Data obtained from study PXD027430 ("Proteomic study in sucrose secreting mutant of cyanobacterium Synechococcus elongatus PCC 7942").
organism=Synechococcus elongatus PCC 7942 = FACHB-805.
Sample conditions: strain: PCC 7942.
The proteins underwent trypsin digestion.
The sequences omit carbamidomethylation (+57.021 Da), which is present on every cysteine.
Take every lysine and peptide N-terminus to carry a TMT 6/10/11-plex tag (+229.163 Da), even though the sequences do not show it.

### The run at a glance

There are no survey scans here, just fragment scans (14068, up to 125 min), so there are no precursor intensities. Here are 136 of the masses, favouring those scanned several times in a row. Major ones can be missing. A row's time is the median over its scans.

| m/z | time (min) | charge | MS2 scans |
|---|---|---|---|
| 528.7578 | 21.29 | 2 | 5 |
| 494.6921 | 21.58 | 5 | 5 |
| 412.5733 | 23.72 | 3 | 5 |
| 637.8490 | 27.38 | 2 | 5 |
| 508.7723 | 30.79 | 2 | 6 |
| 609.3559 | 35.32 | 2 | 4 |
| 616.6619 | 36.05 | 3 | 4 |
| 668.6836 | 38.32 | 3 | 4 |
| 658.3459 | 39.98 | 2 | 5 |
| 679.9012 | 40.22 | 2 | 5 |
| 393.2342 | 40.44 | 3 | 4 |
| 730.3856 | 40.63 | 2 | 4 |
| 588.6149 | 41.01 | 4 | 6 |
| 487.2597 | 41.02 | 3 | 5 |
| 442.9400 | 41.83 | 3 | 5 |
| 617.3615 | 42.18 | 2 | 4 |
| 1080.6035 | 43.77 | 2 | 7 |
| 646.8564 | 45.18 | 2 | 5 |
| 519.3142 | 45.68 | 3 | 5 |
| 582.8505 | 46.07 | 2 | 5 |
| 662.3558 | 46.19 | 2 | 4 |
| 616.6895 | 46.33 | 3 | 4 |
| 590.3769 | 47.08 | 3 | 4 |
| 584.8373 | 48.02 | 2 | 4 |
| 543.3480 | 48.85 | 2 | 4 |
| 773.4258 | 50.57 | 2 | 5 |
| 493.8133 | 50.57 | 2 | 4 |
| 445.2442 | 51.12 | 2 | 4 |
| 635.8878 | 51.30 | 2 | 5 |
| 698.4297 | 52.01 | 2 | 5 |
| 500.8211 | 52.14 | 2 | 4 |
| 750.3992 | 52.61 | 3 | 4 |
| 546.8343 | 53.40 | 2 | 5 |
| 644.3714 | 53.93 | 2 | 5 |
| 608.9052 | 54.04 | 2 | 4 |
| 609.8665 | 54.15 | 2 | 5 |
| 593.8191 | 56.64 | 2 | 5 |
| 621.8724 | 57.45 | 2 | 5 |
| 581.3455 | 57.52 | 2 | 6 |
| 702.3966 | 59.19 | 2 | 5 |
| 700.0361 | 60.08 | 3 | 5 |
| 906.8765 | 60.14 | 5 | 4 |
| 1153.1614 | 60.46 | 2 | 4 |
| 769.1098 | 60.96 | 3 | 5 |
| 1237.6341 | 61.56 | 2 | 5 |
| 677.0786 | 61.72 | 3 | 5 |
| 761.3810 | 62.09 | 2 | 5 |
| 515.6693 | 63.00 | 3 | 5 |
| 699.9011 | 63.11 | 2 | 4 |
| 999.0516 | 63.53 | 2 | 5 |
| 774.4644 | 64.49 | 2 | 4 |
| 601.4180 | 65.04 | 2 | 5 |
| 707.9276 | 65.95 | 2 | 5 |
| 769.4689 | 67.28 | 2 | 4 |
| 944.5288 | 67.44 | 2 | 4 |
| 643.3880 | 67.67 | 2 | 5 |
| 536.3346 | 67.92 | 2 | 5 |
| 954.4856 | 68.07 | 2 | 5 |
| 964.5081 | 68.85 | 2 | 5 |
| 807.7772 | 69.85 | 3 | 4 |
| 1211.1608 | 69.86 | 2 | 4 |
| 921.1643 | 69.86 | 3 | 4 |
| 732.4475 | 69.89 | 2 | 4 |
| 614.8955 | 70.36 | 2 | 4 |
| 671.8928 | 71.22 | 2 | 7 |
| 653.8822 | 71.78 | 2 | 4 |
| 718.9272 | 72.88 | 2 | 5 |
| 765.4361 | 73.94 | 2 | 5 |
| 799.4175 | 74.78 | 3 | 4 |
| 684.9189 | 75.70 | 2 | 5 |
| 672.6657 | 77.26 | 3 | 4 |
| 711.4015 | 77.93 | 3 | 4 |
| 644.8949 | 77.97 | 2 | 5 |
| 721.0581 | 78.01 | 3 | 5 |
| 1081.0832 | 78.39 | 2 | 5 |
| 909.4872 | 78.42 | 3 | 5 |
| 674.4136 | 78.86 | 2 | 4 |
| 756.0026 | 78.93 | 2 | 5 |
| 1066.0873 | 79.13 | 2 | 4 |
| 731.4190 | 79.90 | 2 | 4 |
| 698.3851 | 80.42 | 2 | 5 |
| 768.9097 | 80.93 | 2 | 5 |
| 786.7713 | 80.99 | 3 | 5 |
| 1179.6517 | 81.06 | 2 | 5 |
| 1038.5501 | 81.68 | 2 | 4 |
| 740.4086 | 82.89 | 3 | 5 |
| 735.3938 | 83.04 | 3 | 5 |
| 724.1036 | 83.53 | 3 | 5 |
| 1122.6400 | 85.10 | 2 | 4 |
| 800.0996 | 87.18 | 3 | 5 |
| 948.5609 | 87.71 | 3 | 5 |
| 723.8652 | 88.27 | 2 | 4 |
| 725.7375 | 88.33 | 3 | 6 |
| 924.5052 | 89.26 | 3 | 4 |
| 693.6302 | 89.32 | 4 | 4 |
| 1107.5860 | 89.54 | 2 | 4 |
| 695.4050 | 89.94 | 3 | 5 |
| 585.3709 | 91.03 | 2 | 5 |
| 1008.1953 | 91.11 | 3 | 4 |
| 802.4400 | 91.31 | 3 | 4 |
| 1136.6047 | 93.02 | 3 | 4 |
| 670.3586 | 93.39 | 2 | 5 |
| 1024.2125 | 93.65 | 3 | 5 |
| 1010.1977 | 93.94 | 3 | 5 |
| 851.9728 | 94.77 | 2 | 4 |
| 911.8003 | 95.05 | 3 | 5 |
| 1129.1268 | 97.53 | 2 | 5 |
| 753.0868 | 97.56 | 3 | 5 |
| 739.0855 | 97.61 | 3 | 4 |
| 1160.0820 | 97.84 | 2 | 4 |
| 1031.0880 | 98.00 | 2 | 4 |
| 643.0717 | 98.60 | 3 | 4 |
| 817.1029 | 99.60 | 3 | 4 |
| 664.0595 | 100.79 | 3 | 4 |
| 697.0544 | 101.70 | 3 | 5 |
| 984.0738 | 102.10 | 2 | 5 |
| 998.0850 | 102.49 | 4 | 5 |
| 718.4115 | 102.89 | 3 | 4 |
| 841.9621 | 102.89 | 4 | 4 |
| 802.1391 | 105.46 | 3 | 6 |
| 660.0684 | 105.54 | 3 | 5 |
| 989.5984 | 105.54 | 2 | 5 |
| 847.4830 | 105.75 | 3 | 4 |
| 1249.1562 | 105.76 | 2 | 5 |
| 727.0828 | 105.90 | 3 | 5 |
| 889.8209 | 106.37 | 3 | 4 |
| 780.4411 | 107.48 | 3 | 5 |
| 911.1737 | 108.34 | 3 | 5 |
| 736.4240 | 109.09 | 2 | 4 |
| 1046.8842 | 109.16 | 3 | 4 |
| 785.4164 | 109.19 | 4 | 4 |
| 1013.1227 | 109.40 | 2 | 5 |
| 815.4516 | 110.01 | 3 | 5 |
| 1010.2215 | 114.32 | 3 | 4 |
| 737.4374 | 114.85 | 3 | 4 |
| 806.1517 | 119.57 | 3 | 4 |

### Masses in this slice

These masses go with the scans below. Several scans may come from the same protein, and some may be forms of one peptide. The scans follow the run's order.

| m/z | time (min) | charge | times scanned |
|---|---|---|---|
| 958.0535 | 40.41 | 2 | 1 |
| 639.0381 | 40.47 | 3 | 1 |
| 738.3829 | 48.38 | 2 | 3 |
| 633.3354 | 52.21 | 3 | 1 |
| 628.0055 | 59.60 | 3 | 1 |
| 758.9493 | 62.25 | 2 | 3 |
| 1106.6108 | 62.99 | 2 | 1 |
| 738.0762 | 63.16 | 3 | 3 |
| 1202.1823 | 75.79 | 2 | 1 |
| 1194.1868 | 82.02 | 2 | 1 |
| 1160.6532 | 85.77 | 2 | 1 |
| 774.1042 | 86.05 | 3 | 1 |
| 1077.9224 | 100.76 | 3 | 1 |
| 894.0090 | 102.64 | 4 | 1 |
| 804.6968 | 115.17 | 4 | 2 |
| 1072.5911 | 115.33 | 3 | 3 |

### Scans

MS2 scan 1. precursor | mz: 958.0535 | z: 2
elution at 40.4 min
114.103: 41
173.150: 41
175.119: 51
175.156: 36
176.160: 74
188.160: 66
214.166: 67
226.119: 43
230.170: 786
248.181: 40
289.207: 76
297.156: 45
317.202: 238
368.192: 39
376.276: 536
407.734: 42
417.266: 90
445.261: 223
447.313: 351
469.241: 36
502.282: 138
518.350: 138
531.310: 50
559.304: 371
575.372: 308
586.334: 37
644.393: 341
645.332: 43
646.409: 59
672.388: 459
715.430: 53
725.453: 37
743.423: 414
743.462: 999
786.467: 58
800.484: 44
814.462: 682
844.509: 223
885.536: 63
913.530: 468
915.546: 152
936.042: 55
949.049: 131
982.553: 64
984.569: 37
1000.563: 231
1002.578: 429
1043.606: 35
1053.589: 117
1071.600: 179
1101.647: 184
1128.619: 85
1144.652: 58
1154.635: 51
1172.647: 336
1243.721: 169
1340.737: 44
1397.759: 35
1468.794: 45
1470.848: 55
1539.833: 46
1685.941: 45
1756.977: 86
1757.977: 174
Peak assignments: y1 = 376.276 | y2 = 447.313 | y3 = 518.350 | y4 = 575.372 | y5 = 646.409 | y6 = 743.462 | y7 = 844.509 | y8 = 915.546 | y9 = 1002.578 | y10 = 1101.647 | y12 = 1243.721 | y15 = 1470.848 | b1 = 317.202 | b2 = 445.261 | b3 = 502.282 | b4 = 559.304 | b5 = 672.388 | b6 = 743.423 | b7 = 814.462 | b8 = 913.530 | b9 = 1000.563 | b10 = 1071.600 | b11 = 1172.647 | b13 = 1340.737 | b14 = 1397.759 | b15 = 1468.794 | b16 = 1539.833 | y9-H2O = 984.569 | b9-H2O = 982.553 | b10-H2O = 1053.589 | b11-H2O = 1154.635 | a1 = 289.207 | a2 = 417.266 | a4 = 531.310 | a5 = 644.393 | a6 = 715.430 | a7 = 786.467 | a8 = 885.536 | a10 = 1043.606 | a11 = 1144.652 | precursor-H2O 2+ = 949.049 | internal-PAG = 226.119 | internal-PAGA = 297.156 | internal-PAGAA = 368.192 | cleaved tag = 230.170
Matches:
1. SQGGIAAVSATPAGAAK - 0.99
From: IMP dehydrogenase related 2 (Synpcc7942_1831, Q31M58)

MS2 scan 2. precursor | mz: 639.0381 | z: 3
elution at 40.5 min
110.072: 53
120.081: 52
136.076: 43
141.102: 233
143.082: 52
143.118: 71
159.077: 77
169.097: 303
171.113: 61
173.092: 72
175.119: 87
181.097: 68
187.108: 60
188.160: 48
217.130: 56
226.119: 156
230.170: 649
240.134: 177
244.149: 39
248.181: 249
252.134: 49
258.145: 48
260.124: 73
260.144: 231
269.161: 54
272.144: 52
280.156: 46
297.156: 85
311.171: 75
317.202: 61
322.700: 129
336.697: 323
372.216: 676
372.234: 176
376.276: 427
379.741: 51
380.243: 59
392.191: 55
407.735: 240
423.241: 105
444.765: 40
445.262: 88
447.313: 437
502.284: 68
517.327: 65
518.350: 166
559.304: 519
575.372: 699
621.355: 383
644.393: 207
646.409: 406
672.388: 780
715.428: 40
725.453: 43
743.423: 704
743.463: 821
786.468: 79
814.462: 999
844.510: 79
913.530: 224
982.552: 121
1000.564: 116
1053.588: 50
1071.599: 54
The same neutral mass as scan 1, at another charge and at about the same time. The peaks in common include that scan's b10, y1, y2, y3, y4, y5, y6 and y7.
Peak assignments: y1 = 376.276 | y2 = 447.313 | y3 = 518.350 | y4 = 575.372 | y5 = 646.409 | y6 = 743.463 | y6 2+ = 372.234 | y7 = 844.510 | b1 = 317.202 | b2 = 445.262 | b3 = 502.284 | b4 = 559.304 | b5 = 672.388 | b6 = 743.423 | b7 = 814.462 | b8 = 913.530 | b9 = 1000.564 | b10 = 1071.599 | b9-H2O = 982.552 | b10-H2O = 1053.588 | a5 = 644.393 | a6 = 715.428 | a7 = 786.468 | internal-PA-CO = 141.102 | internal-AA = 143.082 | internal-GI-CO = 143.118 | internal-SA = 159.077 | internal-PA = 169.097 | internal-GI = 171.113 | internal-AT = 173.092 | internal-VS = 187.108 | internal-PAG = 226.119 | internal-AVS-H2O = 240.134 | internal-AVS = 258.145 | internal-SAT = 260.124 | internal-PAGA = 297.156 | cleaved tag = 230.170
Matches:
1. SQGGIAAVSATPAGAAK - 0.99
From: IMP dehydrogenase related 2 (Synpcc7942_1831, Q31M58)

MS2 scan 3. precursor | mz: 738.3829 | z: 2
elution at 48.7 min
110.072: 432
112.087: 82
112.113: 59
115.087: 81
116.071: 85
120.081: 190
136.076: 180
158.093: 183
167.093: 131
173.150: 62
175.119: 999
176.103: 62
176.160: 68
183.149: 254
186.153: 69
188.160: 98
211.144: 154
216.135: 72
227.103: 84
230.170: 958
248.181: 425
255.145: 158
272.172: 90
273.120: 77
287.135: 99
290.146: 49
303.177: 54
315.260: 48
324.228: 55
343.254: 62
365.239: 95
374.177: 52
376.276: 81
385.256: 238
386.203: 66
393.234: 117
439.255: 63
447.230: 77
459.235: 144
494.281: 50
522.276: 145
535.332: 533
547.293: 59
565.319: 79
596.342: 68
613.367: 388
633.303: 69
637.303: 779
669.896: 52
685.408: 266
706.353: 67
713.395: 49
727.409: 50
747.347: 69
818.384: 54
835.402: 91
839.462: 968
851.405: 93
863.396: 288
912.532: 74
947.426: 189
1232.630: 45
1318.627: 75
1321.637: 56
Peak assignments: y1 = 175.119 | y2 = 290.146 | y5 = 613.367 | y7 = 839.462 | b1 = 393.234 | b2 = 522.276 | b3 = 637.303 | b5 = 863.396 | y1-NH3 = 158.093 | y2-NH3 = 273.120 | y3-NH3 = 386.203 | y5-NH3 = 596.342 | a1 = 365.239 | a2 = 494.281 | a5 = 835.402 | internal-PI-CO = 183.149 | internal-PI = 211.144 | internal-PE = 227.103 | internal-PIL = 324.228 | internal-PILD = 439.255 | imm. R-NH3 = 112.087 | imm. Y = 136.076 | cleaved tag = 230.170
Matches:
1. YEDPEPILDR - 0.99
From: IMP dehydrogenase related 2 (Synpcc7942_1831, Q31M58)

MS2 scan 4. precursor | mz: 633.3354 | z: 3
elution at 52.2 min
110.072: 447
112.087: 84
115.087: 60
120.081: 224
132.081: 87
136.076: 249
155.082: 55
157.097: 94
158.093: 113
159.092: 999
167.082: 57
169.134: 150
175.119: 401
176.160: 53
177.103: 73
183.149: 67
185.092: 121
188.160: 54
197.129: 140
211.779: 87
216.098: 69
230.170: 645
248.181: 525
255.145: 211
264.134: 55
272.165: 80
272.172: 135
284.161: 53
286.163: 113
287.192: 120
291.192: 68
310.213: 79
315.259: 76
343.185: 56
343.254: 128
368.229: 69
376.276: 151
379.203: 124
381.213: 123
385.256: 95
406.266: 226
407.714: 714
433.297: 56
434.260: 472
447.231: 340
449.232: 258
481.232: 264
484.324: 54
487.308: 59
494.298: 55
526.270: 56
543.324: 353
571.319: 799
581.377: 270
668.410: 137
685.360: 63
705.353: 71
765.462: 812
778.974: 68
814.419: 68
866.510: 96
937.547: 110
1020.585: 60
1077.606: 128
Peak assignments: y1 = 175.119 | y2 = 272.172 | y3 = 385.256 | y4 = 484.324 | y5 = 581.377 | y5 2+ = 291.192 | y6 = 668.410 | y7 = 765.462 | y8 = 866.510 | y9 = 937.547 | b1 = 287.192 | b2 = 434.260 | b3 = 571.319 | b3 2+ = 286.163 | b4 2+ = 379.203 | b5 = 814.419 | b5 2+ = 407.714 | b6 2+ = 481.232 | y1-NH3 = 158.093 | y2-NH3 = 255.145 | y3-NH3 = 368.229 | y10-CH4SO = 1020.585 | y11-CH4SO = 1077.606 | a2 = 406.266 | a3 = 543.324 | internal-PS-CO = 157.097 | internal-PS-H2O = 167.082 | internal-PV-CO = 169.134 | internal-PS = 185.092 | internal-PV = 197.129 | internal-SPV = 284.161 | internal-PVL = 310.213 | internal-PSPV = 381.213 | internal-PSPVL = 494.298 | imm. H = 110.072 | imm. R-NH3 = 112.087 | imm. F = 120.081 | imm. W = 159.092 | cleaved tag = 230.170
Matches:
1. GFHWGM[Oxidation]ATPSPVLPR - 0.99
From: IMP dehydrogenase related 2 (Synpcc7942_1831, Q31M58)

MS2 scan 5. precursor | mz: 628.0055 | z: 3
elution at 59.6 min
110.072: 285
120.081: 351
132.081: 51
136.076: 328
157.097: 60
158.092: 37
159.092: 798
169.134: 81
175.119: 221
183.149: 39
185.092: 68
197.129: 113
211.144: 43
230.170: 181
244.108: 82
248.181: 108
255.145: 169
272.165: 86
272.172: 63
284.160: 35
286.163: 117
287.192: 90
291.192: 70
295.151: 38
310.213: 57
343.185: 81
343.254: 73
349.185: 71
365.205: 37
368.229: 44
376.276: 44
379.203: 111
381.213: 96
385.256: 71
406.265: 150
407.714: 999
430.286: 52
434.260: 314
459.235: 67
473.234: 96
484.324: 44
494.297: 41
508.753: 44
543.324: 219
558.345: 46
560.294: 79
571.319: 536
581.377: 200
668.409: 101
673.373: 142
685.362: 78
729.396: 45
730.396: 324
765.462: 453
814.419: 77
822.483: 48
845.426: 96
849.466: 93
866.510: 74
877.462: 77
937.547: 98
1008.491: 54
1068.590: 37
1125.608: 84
Against scan 4, the neutral mass is about 15.99 Da lighter. Recurring here: scan 4's y3, y4, y5, y5 2+, y6, y7, y8 and y9. Moved by the same mass, divided by the ion's charge: scan 4's b6 2+ to 473.234.
Peak assignments: y1 = 175.119 | y2 = 272.172 | y3 = 385.256 | y4 = 484.324 | y5 = 581.377 | y5 2+ = 291.192 | y6 = 668.409 | y7 = 765.462 | y8 = 866.510 | y9 = 937.547 | y10 = 1068.590 | y11 = 1125.608 | b1 = 287.192 | b2 = 434.260 | b3 = 571.319 | b3 2+ = 286.163 | b4 2+ = 379.203 | b5 = 814.419 | b5 2+ = 407.714 | b6 2+ = 473.234 | b7 2+ = 508.753 | y1-NH3 = 158.092 | y2-NH3 = 255.145 | y3-NH3 = 368.229 | a2 = 406.265 | a3 = 543.324 | internal-PS-CO = 157.097 | internal-PV-CO = 169.134 | internal-LP-CO = 183.149 | internal-PS = 185.092 | internal-PV = 197.129 | internal-LP = 211.144 | internal-WG = 244.108 | internal-SPV = 284.160 | internal-PVL = 310.213 | internal-PSPV = 381.213 | internal-PSPVL = 494.297 | imm. H = 110.072 | imm. F = 120.081 | imm. W = 159.092 | cleaved tag = 230.170
Matches:
1. GFHWGMATPSPVLPR - 0.99
From: IMP dehydrogenase related 2 (Synpcc7942_1831, Q31M58)
Looks chimeric with: LSQDGFYDGLTFHR/3 at m/z 628.99, with b2 = 430.286 | b3 = 558.345 | y4 = 560.294 | b4 = 673.373 | b5 = 730.396 | y7 = 845.426 | b6 = 877.462 | y8 = 1008.491

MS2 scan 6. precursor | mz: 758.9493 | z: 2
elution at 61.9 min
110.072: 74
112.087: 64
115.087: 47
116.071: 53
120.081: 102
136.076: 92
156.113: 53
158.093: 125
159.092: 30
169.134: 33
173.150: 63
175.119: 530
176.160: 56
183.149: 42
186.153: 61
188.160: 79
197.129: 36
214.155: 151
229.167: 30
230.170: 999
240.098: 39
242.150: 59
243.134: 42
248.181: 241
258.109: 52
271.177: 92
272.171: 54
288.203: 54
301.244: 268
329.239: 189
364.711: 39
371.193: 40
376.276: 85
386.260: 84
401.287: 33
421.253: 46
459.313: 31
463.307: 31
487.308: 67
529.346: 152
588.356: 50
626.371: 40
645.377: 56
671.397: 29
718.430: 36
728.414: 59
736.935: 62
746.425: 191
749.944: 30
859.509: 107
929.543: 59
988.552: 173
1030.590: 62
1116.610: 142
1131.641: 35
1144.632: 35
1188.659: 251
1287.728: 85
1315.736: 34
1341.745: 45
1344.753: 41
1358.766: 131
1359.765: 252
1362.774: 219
Peak assignments: y1 = 175.119 | y2 = 288.203 | y3 = 401.287 | y4 = 529.346 | y8 = 929.543 | y9 = 1030.590 | y10 = 1131.641 | y11 = 1188.659 | b1 = 329.239 | b2 = 386.260 | b3 = 487.308 | b4 = 588.356 | b5 = 645.377 | b6 = 746.425 | b7 = 859.509 | b8 = 988.552 | b9 = 1116.610 | y1-NH3 = 158.093 | y2-NH3 = 271.177 | b6-H2O = 728.414 | a1 = 301.244 | a3 = 459.313 | a6 = 718.430 | precursor-H2O 2+ = 749.944 | internal-QI-CO = 214.155 | internal-EQ-H2O = 240.098 | internal-QI = 242.150 | internal-LE = 243.134 | internal-EQ = 258.109 | internal-LEQ = 371.193 | imm. R-NH3 = 112.087 | cleaved tag = 230.170
Matches:
1. VGTTGTLEQILR - 0.99
From: IMP dehydrogenase related 2 (Synpcc7942_1831, Q31M58)

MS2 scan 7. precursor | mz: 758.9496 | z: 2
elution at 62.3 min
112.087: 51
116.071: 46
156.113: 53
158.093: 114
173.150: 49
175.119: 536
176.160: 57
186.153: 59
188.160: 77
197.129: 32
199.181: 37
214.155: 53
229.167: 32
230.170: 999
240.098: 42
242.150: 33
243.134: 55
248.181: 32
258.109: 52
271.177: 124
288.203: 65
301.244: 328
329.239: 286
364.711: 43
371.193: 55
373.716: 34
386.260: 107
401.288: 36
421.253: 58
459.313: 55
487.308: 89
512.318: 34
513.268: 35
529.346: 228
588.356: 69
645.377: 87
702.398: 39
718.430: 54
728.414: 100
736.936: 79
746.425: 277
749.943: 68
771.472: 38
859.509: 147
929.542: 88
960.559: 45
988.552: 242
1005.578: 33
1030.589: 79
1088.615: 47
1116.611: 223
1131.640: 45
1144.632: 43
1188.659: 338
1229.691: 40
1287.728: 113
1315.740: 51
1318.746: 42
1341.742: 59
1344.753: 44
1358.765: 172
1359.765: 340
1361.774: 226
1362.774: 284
Same precursor as scan 6 and at about the same time. Shared peaks include that scan's y1, y2, y3, y4, y8, y9, y10 and y11.
Peak assignments: y1 = 175.119 | y2 = 288.203 | y3 = 401.288 | y4 = 529.346 | y6 = 771.472 | y8 = 929.542 | y9 = 1030.589 | y10 = 1131.640 | y11 = 1188.659 | b1 = 329.239 | b2 = 386.260 | b3 = 487.308 | b4 = 588.356 | b5 = 645.377 | b6 = 746.425 | b7 = 859.509 | b8 = 988.552 | b9 = 1116.611 | b10 = 1229.691 | y1-NH3 = 158.093 | y2-NH3 = 271.177 | y4-NH3 = 512.318 | b6-H2O = 728.414 | a1 = 301.244 | a3 = 459.313 | a6 = 718.430 | a8 = 960.559 | a9 = 1088.615 | precursor-H2O 2+ = 749.943 | internal-QI-CO = 214.155 | internal-EQ-H2O = 240.098 | internal-QI = 242.150 | internal-LE = 243.134 | internal-EQ = 258.109 | internal-LEQ = 371.193 | imm. R-NH3 = 112.087 | cleaved tag = 230.170
Matches:
1. VGTTGTLEQILR - 0.99
From: IMP dehydrogenase related 2 (Synpcc7942_1831, Q31M58)

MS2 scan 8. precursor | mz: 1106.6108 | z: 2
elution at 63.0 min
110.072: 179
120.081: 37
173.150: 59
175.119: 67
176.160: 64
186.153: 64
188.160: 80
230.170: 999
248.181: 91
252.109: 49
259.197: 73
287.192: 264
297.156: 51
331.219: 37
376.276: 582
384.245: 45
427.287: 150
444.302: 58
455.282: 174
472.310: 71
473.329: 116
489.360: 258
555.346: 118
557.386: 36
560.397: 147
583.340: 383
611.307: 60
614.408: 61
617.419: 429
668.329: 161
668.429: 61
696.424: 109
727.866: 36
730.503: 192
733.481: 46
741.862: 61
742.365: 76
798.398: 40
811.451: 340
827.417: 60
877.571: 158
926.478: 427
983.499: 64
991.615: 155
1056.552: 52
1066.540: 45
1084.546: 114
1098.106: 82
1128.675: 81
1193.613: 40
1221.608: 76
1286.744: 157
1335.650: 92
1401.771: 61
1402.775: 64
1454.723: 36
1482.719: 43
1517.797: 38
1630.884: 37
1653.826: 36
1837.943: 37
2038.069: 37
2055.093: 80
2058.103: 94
Peak assignments: y1 = 376.276 | y2 = 489.360 | y3 = 560.397 | y4 = 617.419 | y5 = 730.503 | y6 = 877.571 | y7 = 991.615 | y8 = 1128.675 | y10 = 1286.744 | y11 = 1401.771 | b1 = 287.192 | b2 = 384.245 | b3 = 455.282 | b4 = 583.340 | b5 = 696.424 | b6 = 811.451 | b7 = 926.478 | b8 = 983.499 | b9 = 1084.546 | b10 = 1221.608 | b10 2+ = 611.307 | b11 = 1335.650 | b11 2+ = 668.329 | b12 = 1482.719 | b12 2+ = 741.862 | b13 2+ = 798.398 | b9-H2O = 1066.540 | a1 = 259.197 | a3 = 427.287 | a4 = 555.346 | a5 = 668.429 | a9 = 1056.552 | a10 = 1193.613 | a12 = 1454.723 | precursor-NH3 2+ = 1098.106 | internal-HN = 252.109 | internal-PAQ = 297.156 | imm. H = 110.072 | imm. F = 120.081 | cleaved tag = 230.170 | b12 2+ isotope = 742.365 | y11 isotope = 1402.775
Matches:
1. GPAQLDDGTHNFLGALK - 0.99
From: IMP dehydrogenase related 2 (Synpcc7942_1831, Q31M58)

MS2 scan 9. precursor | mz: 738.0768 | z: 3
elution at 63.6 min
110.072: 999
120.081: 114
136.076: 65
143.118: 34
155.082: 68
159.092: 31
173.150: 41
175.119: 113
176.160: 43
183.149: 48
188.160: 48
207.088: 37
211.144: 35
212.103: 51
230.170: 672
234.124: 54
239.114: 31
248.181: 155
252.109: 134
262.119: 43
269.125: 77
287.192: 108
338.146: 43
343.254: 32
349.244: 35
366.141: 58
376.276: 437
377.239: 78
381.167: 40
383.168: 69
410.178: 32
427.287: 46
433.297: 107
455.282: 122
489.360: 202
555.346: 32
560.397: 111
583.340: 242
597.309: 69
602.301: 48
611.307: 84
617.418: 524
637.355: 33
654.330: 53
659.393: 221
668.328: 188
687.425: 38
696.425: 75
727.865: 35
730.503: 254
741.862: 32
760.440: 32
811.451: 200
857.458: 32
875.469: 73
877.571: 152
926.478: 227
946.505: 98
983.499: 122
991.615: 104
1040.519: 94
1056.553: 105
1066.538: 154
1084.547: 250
The same neutral mass as scan 8, in a different charge state. The peaks in common include scan 8's b12 2+, y1, y2, y3, y4, y5, y6 and y7.
Peak assignments: y1 = 376.276 | y2 = 489.360 | y3 = 560.397 | y4 = 617.418 | y5 = 730.503 | y6 = 877.571 | y7 = 991.615 | b1 = 287.192 | b3 = 455.282 | b4 = 583.340 | b5 = 696.425 | b6 = 811.451 | b7 = 926.478 | b8 = 983.499 | b9 = 1084.547 | b10 2+ = 611.307 | b11 2+ = 668.328 | b12 2+ = 741.862 | b9-H2O = 1066.538 | b10-H2O 2+ = 602.301 | a3 = 427.287 | a4 = 555.346 | a9 = 1056.553 | internal-NF-CO = 234.124 | internal-TH = 239.114 | internal-HN = 252.109 | internal-NF = 262.119 | internal-GTHN = 410.178 | imm. H = 110.072 | imm. F = 120.081 | cleaved tag = 230.170
Matches:
1. GPAQLDDGTHNFLGALK - 0.99
From: IMP dehydrogenase related 2 (Synpcc7942_1831, Q31M58)

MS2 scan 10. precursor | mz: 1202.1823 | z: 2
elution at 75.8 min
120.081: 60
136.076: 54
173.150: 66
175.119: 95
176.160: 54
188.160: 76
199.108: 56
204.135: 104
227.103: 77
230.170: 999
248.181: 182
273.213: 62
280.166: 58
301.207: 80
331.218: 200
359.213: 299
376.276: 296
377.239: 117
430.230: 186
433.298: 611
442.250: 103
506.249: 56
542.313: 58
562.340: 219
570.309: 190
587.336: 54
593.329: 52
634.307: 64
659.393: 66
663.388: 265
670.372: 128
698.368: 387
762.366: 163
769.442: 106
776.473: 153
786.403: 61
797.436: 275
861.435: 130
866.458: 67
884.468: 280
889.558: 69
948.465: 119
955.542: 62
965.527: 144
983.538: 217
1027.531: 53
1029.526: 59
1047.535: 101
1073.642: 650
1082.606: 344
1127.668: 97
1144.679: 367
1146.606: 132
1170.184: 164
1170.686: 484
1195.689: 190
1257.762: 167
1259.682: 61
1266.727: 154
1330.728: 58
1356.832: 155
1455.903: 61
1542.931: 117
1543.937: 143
Peak assignments: y1 = 376.276 | y2 = 433.298 | y3 = 562.340 | y4 = 663.388 | y5 = 776.473 | y6 = 889.558 | y8 = 1073.642 | y9 = 1144.679 | y10 = 1257.762 | y11 = 1356.832 | y12 = 1455.903 | y13 = 1542.931 | b1 = 359.213 | b2 = 506.249 | b3 = 634.307 | b4 = 762.366 | b5 = 861.435 | b6 = 948.465 | b7 = 1047.535 | b8 = 1146.606 | b9 = 1259.682 | b10 = 1330.728 | b2-CH4SO = 442.250 | b3-CH4SO = 570.309 | b4-CH4SO = 698.368 | b5-CH4SO = 797.436 | b6-CH4SO = 884.468 | b7-CH4SO = 983.538 | b7-H2O = 1029.526 | b8-CH4SO = 1082.606 | b9-CH4SO = 1195.689 | b10-CH4SO = 1266.727 | a1 = 331.218 | precursor-CH4SO 2+ = 1170.184 | cleaved tag = 230.170 | y13 isotope = 1543.937
Matches:
1. EM[Oxidation]QQVSVVIAPSLLTEGK - 0.99
From: IMP dehydrogenase related 2 (Synpcc7942_1831, Q31M58)

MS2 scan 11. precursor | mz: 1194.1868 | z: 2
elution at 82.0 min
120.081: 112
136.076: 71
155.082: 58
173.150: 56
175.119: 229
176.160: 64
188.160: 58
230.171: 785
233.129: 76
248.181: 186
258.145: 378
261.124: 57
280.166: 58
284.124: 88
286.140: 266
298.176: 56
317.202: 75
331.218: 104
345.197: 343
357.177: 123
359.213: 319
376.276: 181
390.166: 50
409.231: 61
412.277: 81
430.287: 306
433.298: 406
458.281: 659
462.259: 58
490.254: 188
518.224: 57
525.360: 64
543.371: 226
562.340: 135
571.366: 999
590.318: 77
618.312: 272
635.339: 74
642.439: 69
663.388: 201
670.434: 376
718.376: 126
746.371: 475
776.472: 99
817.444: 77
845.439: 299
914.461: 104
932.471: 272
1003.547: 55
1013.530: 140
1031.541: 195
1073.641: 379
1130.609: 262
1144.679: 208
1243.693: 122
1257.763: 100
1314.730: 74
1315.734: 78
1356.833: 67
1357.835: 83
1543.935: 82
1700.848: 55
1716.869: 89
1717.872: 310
Relative to scan 10, the neutral mass is about 15.99 Da lighter. Recurring here: scan 10's y2, y3, y4, y5, y8, y9, y10 and y11. Shifted by that mass: scan 10's b2 to 490.254, b3 to 618.312, b4 to 746.371, b5 to 845.439, b6 to 932.471.
Peak assignments: y1 = 376.276 | y2 = 433.298 | y3 = 562.340 | y4 = 663.388 | y5 = 776.472 | y8 = 1073.641 | y9 = 1144.679 | y10 = 1257.763 | y11 = 1356.833 | b1 = 359.213 | b2 = 490.254 | b3 = 618.312 | b4 = 746.371 | b5 = 845.439 | b6 = 932.471 | b7 = 1031.541 | b8 = 1130.609 | b9 = 1243.693 | b10 = 1314.730 | b6-H2O = 914.461 | b7-H2O = 1013.530 | a1 = 331.218 | a2 = 462.259 | a3 = 590.318 | a4 = 718.376 | a5 = 817.444 | a7 = 1003.547 | internal-PSL-H2O = 280.166 | internal-PSL = 298.176 | cleaved tag = 230.171 | b10 isotope = 1315.734 | y11 isotope = 1357.835
Matches:
1. EMQQVSVVIAPSLLTEGK - 0.99
From: IMP dehydrogenase related 2 (Synpcc7942_1831, Q31M58)

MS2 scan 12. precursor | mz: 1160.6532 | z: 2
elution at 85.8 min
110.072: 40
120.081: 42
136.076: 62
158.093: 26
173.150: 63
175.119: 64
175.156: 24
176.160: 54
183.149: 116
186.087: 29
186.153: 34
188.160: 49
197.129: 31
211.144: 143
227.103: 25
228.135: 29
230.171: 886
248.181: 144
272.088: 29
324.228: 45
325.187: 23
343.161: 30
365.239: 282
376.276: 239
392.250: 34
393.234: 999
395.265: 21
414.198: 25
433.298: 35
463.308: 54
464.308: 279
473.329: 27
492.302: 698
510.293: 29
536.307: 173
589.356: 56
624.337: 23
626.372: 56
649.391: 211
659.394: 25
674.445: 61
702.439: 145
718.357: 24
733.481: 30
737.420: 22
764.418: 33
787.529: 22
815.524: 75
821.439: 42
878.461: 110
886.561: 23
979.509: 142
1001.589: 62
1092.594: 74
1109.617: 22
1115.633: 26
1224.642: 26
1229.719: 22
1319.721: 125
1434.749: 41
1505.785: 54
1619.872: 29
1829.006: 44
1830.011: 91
Peak assignments: y1 = 376.276 | y2 = 536.307 | y3 = 649.391 | y4 = 764.418 | y5 = 821.439 | y6 = 878.461 | y7 = 979.509 | y8 = 1092.594 | y11 = 1319.721 | y12 = 1434.749 | y13 = 1505.785 | y16 = 1829.006 | b1 = 393.234 | b2 = 492.302 | b3 = 589.356 | b4 = 702.439 | b5 = 815.524 | b6 = 886.561 | b7 = 1001.589 | b9 = 1115.633 | a1 = 365.239 | a2 = 464.308 | a4 = 674.445 | a5 = 787.529 | internal-PI-CO = 183.149 | internal-VP = 197.129 | internal-PI = 211.144 | internal-GGL = 228.135 | internal-PII = 324.228 | internal-DGGL = 343.161 | internal-PIIA = 395.265 | internal-PIIAD = 510.293 | imm. Y = 136.076 | cleaved tag = 230.171 | y16 isotope = 1830.011
Matches:
1. YVPIIADGGLITGGDICK - 0.99
From: IMP dehydrogenase related 2 (Synpcc7942_1831, Q31M58)

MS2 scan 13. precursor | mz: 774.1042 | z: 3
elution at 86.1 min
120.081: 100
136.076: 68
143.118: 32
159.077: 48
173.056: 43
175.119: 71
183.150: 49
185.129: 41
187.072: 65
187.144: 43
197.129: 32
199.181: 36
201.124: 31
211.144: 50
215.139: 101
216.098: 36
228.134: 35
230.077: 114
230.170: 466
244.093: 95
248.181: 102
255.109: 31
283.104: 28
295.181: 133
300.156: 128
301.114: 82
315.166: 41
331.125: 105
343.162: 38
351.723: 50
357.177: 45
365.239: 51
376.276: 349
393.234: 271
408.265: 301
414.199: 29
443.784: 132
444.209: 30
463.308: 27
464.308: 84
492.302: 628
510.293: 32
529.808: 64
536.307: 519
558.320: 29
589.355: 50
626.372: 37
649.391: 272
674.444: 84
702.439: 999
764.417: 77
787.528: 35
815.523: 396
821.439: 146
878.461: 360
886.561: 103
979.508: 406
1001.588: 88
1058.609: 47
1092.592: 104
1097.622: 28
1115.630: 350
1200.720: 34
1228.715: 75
The same neutral mass as scan 12, at another charge and at about the same time. The peaks in common include that scan's y1, y2, y3, y4, y5, y6, y7 and y8.
Peak assignments: y1 = 376.276 | y2 = 536.307 | y3 = 649.391 | y4 = 764.417 | y5 = 821.439 | y6 = 878.461 | y7 = 979.508 | y8 = 1092.592 | b1 = 393.234 | b2 = 492.302 | b3 = 589.355 | b4 = 702.439 | b5 = 815.523 | b6 = 886.561 | b7 = 1001.588 | b8 = 1058.609 | b9 = 1115.630 | b10 = 1228.715 | b9-H2O = 1097.622 | a1 = 365.239 | a2 = 464.308 | a4 = 674.444 | a5 = 787.528 | a10 = 1200.720 | internal-TG = 159.077 | internal-DG = 173.056 | internal-PI-CO = 183.150 | internal-IA = 185.129 | internal-AD = 187.072 | internal-IT-CO = 187.144 | internal-VP = 197.129 | internal-PI = 211.144 | internal-IT = 215.139 | internal-TGG = 216.098 | internal-GGL = 228.134 | internal-DGG = 230.077 | internal-ADG = 244.093 | internal-IAD = 300.156 | internal-ADGG = 301.114 | internal-TGGD = 331.125 | internal-DGGL = 343.162 | internal-IADG = 357.177 | internal-PIIAD = 510.293 | imm. Y = 136.076 | cleaved tag = 230.170
Matches:
1. YVPIIADGGLITGGDICK - 0.99
From: IMP dehydrogenase related 2 (Synpcc7942_1831, Q31M58)

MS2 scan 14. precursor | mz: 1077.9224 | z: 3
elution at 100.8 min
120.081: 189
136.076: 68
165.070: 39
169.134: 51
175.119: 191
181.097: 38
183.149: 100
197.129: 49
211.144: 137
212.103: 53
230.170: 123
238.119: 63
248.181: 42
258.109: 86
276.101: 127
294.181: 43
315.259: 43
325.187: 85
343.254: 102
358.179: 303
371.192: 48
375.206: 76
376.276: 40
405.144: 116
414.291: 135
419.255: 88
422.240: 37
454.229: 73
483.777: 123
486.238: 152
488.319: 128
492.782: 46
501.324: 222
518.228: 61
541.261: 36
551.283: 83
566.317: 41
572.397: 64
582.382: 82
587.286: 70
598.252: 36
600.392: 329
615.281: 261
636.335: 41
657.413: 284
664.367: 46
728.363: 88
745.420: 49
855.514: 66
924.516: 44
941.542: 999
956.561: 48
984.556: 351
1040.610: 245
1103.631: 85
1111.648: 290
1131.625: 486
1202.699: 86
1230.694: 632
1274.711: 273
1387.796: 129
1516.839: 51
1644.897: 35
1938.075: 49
Peak assignments: y1 = 175.119 | y4 = 488.319 | y6 = 745.420 | y8 = 941.542 | y9 = 1040.610 | y10 = 1111.648 | y11 = 1274.711 | y12 = 1387.796 | y13 = 1516.839 | y14 = 1644.897 | b1 = 343.254 | b2 = 414.291 | b3 = 501.324 | b4 = 600.392 | b5 = 657.413 | b7 = 855.514 | b8 = 984.556 | b9 = 1131.625 | b10 = 1230.694 | y8-NH3 = 924.516 | y17-CH4SO = 1938.075 | b4-H2O = 582.382 | a1 = 315.259 | a4 = 572.397 | a8 = 956.561 | a9 = 1103.631 | a10 = 1202.699 | internal-VP-CO = 169.134 | internal-PL-CO = 183.149 | internal-VP = 197.129 | internal-PL = 211.144 | internal-QE = 258.109 | internal-M[Oxidation]Q = 276.101 | internal-PVQ = 325.187 | internal-PLM[Oxidation] = 358.179 | internal-QEL = 371.192 | internal-M[Oxidation]QE = 405.144 | internal-PVQE = 454.229 | internal-PLM[Oxidation]Q = 486.238 | internal-LM[Oxidation]QE = 518.228 | internal-PVQES = 541.261 | internal-PLM[Oxidation]QE = 615.281 | internal-PLM[Oxidation]QEL = 728.363 | imm. F = 120.081 | imm. Y = 136.076 | cleaved tag = 230.170
Matches:
1. IASVGPTEFVPLM[Oxidation]QELYAVPVQESLIR - 0.99
From: IMP dehydrogenase related 2 (Synpcc7942_1831, Q31M58)

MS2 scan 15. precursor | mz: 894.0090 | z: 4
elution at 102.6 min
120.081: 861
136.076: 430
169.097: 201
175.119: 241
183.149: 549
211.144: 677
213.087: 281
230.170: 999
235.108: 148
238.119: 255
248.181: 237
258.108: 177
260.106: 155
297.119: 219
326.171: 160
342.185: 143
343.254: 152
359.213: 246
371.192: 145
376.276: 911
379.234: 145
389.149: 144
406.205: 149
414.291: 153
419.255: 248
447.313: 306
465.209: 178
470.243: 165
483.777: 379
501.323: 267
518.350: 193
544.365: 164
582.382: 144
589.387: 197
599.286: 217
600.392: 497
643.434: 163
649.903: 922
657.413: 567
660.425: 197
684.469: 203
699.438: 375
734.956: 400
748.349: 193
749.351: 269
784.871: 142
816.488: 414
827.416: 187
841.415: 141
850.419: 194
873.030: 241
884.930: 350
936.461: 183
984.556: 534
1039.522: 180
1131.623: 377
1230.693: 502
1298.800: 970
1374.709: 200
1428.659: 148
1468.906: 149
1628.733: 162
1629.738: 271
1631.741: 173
Compared with scan 14, this peptide measures about 341.26 Da heavier. Recurring here: scan 14's b1, b2, b3, b4, b5, b8, b9 and b10.
Peak assignments: y1 = 376.276 | y9 = 1298.800 | y9 2+ = 649.903 | y10 2+ = 699.438 | y11 = 1468.906 | y11 2+ = 734.956 | y12 2+ = 816.488 | y13 2+ = 873.030 | b1 = 343.254 | b2 = 414.291 | b3 = 501.323 | b4 = 600.392 | b5 = 657.413 | b8 = 984.556 | b9 = 1131.623 | b10 = 1230.693 | b4-H2O = 582.382 | internal-PL-CO = 183.149 | internal-PL = 211.144 | internal-YA = 235.108 | internal-QE = 258.108 | internal-MQ = 260.106 | internal-PLM = 342.185 | internal-QEL = 371.192 | internal-MQE = 389.149 | internal-PLMQ = 470.243 | internal-PLMQE = 599.286 | imm. F = 120.081 | imm. Y = 136.076 | cleaved tag = 230.170
Matches:
1. IASVGPTEFVPLMQELYAVPVQESLIRK - 0.99
From: IMP dehydrogenase related 2 (Synpcc7942_1831, Q31M58)

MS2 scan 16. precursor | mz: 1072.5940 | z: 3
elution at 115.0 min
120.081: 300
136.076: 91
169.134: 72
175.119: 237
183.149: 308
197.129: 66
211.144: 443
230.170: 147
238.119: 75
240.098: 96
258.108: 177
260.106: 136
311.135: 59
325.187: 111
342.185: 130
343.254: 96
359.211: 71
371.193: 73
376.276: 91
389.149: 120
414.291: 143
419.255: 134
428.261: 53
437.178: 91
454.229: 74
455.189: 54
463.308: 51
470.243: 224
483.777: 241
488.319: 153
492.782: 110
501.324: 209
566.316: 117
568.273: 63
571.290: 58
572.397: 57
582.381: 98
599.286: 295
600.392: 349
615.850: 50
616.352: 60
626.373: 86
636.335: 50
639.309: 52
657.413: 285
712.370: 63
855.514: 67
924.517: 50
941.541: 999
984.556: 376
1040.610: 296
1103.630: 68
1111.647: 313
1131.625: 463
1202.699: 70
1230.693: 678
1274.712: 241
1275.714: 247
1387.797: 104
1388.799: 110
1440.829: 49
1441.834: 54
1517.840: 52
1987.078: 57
Against scan 14, this peptide measures about 15.99 Da lighter. Shared peaks include that scan's b10, y1, y4, y8, y9, y10, y11 and y12.
Peak assignments: y1 = 175.119 | y4 = 488.319 | y8 = 941.541 | y9 = 1040.610 | y10 = 1111.647 | y11 = 1274.712 | y12 = 1387.797 | b1 = 343.254 | b2 = 414.291 | b3 = 501.324 | b4 = 600.392 | b5 = 657.413 | b7 = 855.514 | b8 = 984.556 | b9 = 1131.625 | b10 = 1230.693 | b12 = 1440.829 | y8-NH3 = 924.517 | b4-H2O = 582.381 | a4 = 572.397 | a9 = 1103.630 | a10 = 1202.699 | internal-VP-CO = 169.134 | internal-PL-CO = 183.149 | internal-VP = 197.129 | internal-PL = 211.144 | internal-QE-H2O = 240.098 | internal-QE = 258.108 | internal-MQ = 260.106 | internal-PVQ = 325.187 | internal-PLM = 342.185 | internal-QEL = 371.193 | internal-MQE = 389.149 | internal-PVQE = 454.229 | internal-PLMQ = 470.243 | internal-PLMQE = 599.286 | internal-PLMQEL = 712.370 | imm. F = 120.081 | imm. Y = 136.076 | cleaved tag = 230.170 | y11 isotope = 1275.714 | y12 isotope = 1388.799 | b12 isotope = 1441.834
Matches:
1. IASVGPTEFVPLMQELYAVPVQESLIR - 0.99
From: IMP dehydrogenase related 2 (Synpcc7942_1831, Q31M58)

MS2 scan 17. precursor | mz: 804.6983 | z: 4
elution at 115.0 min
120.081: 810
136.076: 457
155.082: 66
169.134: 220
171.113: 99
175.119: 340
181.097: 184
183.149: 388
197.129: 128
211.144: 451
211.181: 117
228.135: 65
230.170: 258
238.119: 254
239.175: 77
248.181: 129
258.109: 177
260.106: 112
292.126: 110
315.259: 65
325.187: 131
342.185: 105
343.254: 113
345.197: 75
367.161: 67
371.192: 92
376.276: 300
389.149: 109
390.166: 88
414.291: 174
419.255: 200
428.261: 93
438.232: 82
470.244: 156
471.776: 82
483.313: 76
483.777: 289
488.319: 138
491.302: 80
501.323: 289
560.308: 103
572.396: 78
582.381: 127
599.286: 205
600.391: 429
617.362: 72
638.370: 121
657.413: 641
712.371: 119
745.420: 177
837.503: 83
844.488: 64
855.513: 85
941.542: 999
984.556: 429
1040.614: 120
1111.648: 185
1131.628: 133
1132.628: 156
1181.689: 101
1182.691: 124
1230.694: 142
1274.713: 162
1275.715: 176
Same neutral mass as scan 16, in a different charge state and at about the same time. Shared peaks include that scan's b9, b10, y1, y4, y8, y9, y10 and y11.
Peak assignments: y1 = 175.119 | y4 = 488.319 | y5 = 617.362 | y6 = 745.420 | y7 = 844.488 | y8 = 941.542 | y9 = 1040.614 | y10 = 1111.648 | y11 = 1274.713 | b1 = 343.254 | b2 = 414.291 | b3 = 501.323 | b4 = 600.391 | b5 = 657.413 | b7 = 855.513 | b8 = 984.556 | b9 = 1131.628 | b10 = 1230.694 | b3-H2O = 483.313 | b4-H2O = 582.381 | b7-H2O = 837.503 | a1 = 315.259 | a4 = 572.396 | internal-GP = 155.082 | internal-VP-CO = 169.134 | internal-AV = 171.113 | internal-PL-CO = 183.149 | internal-VP = 197.129 | internal-PL = 211.144 | internal-VQ = 228.135 | internal-QE = 258.109 | internal-MQ = 260.106 | internal-PVQ = 325.187 | internal-PLM = 342.185 | internal-QEL = 371.192 | internal-MQE = 389.149 | internal-PLMQ = 470.244 | internal-PLMQE = 599.286 | internal-PLMQEL = 712.371 | imm. F = 120.081 | imm. Y = 136.076 | cleaved tag = 230.170 | b9 isotope = 1132.628 | y11 isotope = 1275.715
Matches:
1. IASVGPTEFVPLMQELYAVPVQESLIR - 0.99
From: IMP dehydrogenase related 2 (Synpcc7942_1831, Q31M58)

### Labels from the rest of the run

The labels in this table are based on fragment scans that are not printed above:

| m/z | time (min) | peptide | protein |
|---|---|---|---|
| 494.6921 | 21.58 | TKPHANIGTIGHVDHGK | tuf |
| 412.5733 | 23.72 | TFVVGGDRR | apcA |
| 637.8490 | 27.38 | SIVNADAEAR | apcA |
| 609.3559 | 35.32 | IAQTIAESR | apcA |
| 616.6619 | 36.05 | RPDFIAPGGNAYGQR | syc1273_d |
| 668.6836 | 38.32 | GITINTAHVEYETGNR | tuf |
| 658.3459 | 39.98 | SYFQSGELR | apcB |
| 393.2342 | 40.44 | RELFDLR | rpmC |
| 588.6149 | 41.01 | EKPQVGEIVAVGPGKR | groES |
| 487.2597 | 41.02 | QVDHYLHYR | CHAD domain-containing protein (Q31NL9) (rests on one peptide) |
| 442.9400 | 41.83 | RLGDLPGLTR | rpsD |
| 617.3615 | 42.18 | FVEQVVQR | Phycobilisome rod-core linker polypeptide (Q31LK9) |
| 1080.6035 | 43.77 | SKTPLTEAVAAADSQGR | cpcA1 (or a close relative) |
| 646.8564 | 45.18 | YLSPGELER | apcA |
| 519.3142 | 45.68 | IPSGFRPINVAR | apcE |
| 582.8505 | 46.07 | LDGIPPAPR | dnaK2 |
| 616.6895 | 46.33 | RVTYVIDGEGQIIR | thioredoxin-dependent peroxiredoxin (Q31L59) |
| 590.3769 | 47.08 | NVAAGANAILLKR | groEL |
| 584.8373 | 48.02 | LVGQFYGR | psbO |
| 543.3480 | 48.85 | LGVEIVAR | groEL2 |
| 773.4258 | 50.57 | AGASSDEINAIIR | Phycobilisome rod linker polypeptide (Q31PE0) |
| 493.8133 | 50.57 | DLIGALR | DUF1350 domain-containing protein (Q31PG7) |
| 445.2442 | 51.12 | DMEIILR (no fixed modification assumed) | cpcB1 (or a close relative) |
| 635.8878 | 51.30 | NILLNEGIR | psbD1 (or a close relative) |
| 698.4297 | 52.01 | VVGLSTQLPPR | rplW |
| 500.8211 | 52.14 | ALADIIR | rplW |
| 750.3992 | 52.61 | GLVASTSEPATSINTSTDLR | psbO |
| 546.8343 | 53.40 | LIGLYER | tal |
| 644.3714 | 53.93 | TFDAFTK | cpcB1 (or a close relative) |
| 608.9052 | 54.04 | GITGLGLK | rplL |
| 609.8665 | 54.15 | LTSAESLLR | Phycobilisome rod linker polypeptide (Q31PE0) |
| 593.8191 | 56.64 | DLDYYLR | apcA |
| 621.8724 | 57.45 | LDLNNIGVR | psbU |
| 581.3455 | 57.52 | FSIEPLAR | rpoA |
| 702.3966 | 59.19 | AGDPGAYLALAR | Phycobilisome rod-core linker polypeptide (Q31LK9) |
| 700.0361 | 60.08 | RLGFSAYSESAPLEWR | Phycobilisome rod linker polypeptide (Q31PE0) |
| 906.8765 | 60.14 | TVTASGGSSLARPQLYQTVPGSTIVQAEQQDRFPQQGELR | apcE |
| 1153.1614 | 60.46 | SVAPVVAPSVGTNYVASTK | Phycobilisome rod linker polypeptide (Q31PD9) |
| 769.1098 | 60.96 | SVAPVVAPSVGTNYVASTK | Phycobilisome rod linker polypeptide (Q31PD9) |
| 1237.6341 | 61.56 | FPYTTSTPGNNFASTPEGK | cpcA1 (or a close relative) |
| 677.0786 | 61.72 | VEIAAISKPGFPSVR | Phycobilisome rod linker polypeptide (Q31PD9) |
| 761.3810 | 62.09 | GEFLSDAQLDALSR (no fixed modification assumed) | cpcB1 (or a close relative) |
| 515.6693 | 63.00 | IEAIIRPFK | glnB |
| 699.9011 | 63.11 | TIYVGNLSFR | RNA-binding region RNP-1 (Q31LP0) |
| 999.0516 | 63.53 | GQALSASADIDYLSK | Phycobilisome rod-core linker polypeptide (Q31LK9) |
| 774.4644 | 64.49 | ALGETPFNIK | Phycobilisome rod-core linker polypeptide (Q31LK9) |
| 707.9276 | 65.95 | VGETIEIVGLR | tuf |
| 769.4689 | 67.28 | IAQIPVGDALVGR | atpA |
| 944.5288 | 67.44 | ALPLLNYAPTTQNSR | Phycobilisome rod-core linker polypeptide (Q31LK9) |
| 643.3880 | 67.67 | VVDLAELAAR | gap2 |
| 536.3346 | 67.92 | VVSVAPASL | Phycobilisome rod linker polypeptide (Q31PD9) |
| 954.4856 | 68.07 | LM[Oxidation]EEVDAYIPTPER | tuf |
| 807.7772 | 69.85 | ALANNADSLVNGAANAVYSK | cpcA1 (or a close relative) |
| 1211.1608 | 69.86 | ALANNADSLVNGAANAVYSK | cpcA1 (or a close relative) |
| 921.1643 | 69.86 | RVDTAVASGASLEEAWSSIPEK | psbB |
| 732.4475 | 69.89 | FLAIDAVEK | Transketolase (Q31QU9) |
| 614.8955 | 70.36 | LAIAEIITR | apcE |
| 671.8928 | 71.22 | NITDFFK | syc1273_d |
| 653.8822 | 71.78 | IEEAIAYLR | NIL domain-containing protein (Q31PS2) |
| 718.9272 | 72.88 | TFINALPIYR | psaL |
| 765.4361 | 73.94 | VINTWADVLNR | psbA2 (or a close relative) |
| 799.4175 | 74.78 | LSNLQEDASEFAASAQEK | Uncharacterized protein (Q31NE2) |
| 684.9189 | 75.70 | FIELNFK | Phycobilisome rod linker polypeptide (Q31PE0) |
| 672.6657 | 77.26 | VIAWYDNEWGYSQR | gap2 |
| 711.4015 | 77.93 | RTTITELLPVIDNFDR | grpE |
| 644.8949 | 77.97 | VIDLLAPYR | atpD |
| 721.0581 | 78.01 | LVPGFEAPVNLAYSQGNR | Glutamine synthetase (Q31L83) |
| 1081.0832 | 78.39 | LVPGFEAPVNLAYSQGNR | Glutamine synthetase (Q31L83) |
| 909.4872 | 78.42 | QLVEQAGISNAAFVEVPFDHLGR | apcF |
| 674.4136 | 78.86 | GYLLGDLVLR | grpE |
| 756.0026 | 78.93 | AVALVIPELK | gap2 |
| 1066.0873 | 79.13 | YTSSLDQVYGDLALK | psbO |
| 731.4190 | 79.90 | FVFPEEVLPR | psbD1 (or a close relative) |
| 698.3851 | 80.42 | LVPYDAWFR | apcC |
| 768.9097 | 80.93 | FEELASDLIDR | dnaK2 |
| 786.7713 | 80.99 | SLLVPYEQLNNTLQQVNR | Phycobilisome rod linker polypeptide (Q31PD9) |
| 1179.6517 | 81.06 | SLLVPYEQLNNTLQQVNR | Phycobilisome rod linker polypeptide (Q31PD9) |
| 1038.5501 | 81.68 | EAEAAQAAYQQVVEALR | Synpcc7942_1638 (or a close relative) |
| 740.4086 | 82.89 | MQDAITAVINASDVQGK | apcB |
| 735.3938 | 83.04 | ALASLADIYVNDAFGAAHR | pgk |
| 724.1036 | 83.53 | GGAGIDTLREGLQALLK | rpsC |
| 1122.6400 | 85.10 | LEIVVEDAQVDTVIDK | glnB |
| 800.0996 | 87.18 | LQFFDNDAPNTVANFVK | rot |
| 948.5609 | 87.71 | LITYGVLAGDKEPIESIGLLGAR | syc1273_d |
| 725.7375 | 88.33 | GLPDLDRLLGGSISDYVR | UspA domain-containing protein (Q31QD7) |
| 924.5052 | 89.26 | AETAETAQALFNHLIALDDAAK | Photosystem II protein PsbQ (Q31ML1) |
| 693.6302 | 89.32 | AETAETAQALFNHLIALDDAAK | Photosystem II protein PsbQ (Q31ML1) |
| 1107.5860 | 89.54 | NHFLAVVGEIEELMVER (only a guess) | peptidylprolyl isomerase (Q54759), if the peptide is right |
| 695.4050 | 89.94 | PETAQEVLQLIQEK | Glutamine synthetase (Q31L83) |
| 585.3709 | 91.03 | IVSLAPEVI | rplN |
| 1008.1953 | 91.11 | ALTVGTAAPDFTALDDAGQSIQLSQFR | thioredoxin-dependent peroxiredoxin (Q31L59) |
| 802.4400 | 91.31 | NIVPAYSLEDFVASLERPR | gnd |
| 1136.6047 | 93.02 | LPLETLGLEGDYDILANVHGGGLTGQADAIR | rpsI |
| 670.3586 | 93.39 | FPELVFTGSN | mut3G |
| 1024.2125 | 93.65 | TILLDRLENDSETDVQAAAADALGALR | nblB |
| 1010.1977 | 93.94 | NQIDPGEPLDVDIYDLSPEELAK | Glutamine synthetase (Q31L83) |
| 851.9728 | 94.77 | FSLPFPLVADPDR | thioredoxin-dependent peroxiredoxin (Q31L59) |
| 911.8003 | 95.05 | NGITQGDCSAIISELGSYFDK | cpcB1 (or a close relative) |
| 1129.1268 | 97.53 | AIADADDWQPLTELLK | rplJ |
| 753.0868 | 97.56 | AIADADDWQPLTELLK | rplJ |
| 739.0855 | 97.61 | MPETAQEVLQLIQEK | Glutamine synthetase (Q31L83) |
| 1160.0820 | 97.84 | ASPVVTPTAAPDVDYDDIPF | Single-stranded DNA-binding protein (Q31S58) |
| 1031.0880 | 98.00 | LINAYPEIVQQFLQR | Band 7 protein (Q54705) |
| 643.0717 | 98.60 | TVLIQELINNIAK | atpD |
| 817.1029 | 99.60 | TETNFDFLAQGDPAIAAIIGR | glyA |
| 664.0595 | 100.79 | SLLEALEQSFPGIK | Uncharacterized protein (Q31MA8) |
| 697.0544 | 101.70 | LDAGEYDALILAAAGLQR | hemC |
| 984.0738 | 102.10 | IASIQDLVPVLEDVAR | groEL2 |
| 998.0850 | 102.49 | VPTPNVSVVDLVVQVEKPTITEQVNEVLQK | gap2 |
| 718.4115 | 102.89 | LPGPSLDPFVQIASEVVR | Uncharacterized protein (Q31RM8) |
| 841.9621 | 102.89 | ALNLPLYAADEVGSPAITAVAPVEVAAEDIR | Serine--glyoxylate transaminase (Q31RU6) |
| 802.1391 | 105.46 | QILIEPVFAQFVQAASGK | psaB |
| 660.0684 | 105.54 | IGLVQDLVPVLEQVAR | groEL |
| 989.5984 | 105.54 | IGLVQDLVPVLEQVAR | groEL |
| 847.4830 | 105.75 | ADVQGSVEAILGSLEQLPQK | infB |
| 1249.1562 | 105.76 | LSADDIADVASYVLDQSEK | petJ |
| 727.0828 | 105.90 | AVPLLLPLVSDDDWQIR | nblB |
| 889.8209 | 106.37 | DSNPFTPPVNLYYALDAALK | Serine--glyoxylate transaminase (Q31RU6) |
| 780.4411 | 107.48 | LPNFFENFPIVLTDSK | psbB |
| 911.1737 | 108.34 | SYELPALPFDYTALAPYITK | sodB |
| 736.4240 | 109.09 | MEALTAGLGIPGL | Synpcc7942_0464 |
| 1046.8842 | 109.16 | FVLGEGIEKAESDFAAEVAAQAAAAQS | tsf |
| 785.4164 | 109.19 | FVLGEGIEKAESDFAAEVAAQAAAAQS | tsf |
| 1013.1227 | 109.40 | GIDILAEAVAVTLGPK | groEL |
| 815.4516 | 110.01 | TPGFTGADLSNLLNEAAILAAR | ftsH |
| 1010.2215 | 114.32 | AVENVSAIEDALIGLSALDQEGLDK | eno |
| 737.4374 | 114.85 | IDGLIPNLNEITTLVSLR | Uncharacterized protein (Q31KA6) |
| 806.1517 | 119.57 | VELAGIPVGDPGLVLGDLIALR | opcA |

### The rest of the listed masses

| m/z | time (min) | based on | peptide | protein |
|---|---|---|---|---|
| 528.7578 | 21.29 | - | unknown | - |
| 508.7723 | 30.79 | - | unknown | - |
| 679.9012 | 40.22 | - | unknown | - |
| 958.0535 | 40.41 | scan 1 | SQGGIAAVSATPAGAAK | IMP dehydrogenase related 2 (Q31M58) |
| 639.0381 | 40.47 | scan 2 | SQGGIAAVSATPAGAAK | IMP dehydrogenase related 2 (Q31M58) |
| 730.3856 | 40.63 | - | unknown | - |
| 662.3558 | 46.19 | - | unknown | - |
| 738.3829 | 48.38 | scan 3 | YEDPEPILDR | IMP dehydrogenase related 2 (Q31M58) |
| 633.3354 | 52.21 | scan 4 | GFHWGM[Oxidation]ATPSPVLPR | IMP dehydrogenase related 2 (Q31M58) |
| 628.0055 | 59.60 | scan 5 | GFHWGMATPSPVLPR | IMP dehydrogenase related 2 (Q31M58) |
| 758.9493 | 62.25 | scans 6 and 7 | VGTTGTLEQILR | IMP dehydrogenase related 2 (Q31M58) |
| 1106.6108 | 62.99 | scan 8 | GPAQLDDGTHNFLGALK | IMP dehydrogenase related 2 (Q31M58) |
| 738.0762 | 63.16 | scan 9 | GPAQLDDGTHNFLGALK | IMP dehydrogenase related 2 (Q31M58) |
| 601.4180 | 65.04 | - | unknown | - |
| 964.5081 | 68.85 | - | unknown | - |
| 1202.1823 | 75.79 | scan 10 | EM[Oxidation]QQVSVVIAPSLLTEGK | IMP dehydrogenase related 2 (Q31M58) |
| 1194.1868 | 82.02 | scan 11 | EMQQVSVVIAPSLLTEGK | IMP dehydrogenase related 2 (Q31M58) |
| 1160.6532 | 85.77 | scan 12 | YVPIIADGGLITGGDICK | IMP dehydrogenase related 2 (Q31M58) |
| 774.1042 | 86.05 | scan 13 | YVPIIADGGLITGGDICK | IMP dehydrogenase related 2 (Q31M58) |
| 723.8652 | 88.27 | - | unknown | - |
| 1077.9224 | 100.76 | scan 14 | IASVGPTEFVPLM[Oxidation]QELYAVPVQESLIR | IMP dehydrogenase related 2 (Q31M58) |
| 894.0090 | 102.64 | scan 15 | IASVGPTEFVPLMQELYAVPVQESLIRK | IMP dehydrogenase related 2 (Q31M58) |
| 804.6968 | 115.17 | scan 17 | IASVGPTEFVPLMQELYAVPVQESLIR | IMP dehydrogenase related 2 (Q31M58) |
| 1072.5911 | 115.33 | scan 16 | IASVGPTEFVPLMQELYAVPVQESLIR | IMP dehydrogenase related 2 (Q31M58) |

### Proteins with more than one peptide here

- Scans 1, 2, 3, 4, 5, 6, 7, 8, 9, 10, 11, 12, 13, 14, 15, 16 and 17: 9 peptides of IMP dehydrogenase related 2 (Synpcc7942_1831, Q31M58). These scans cover residues 84-121, 128-144, 255-272, 297-311, 317-345 and 358-375 of its 387 residues.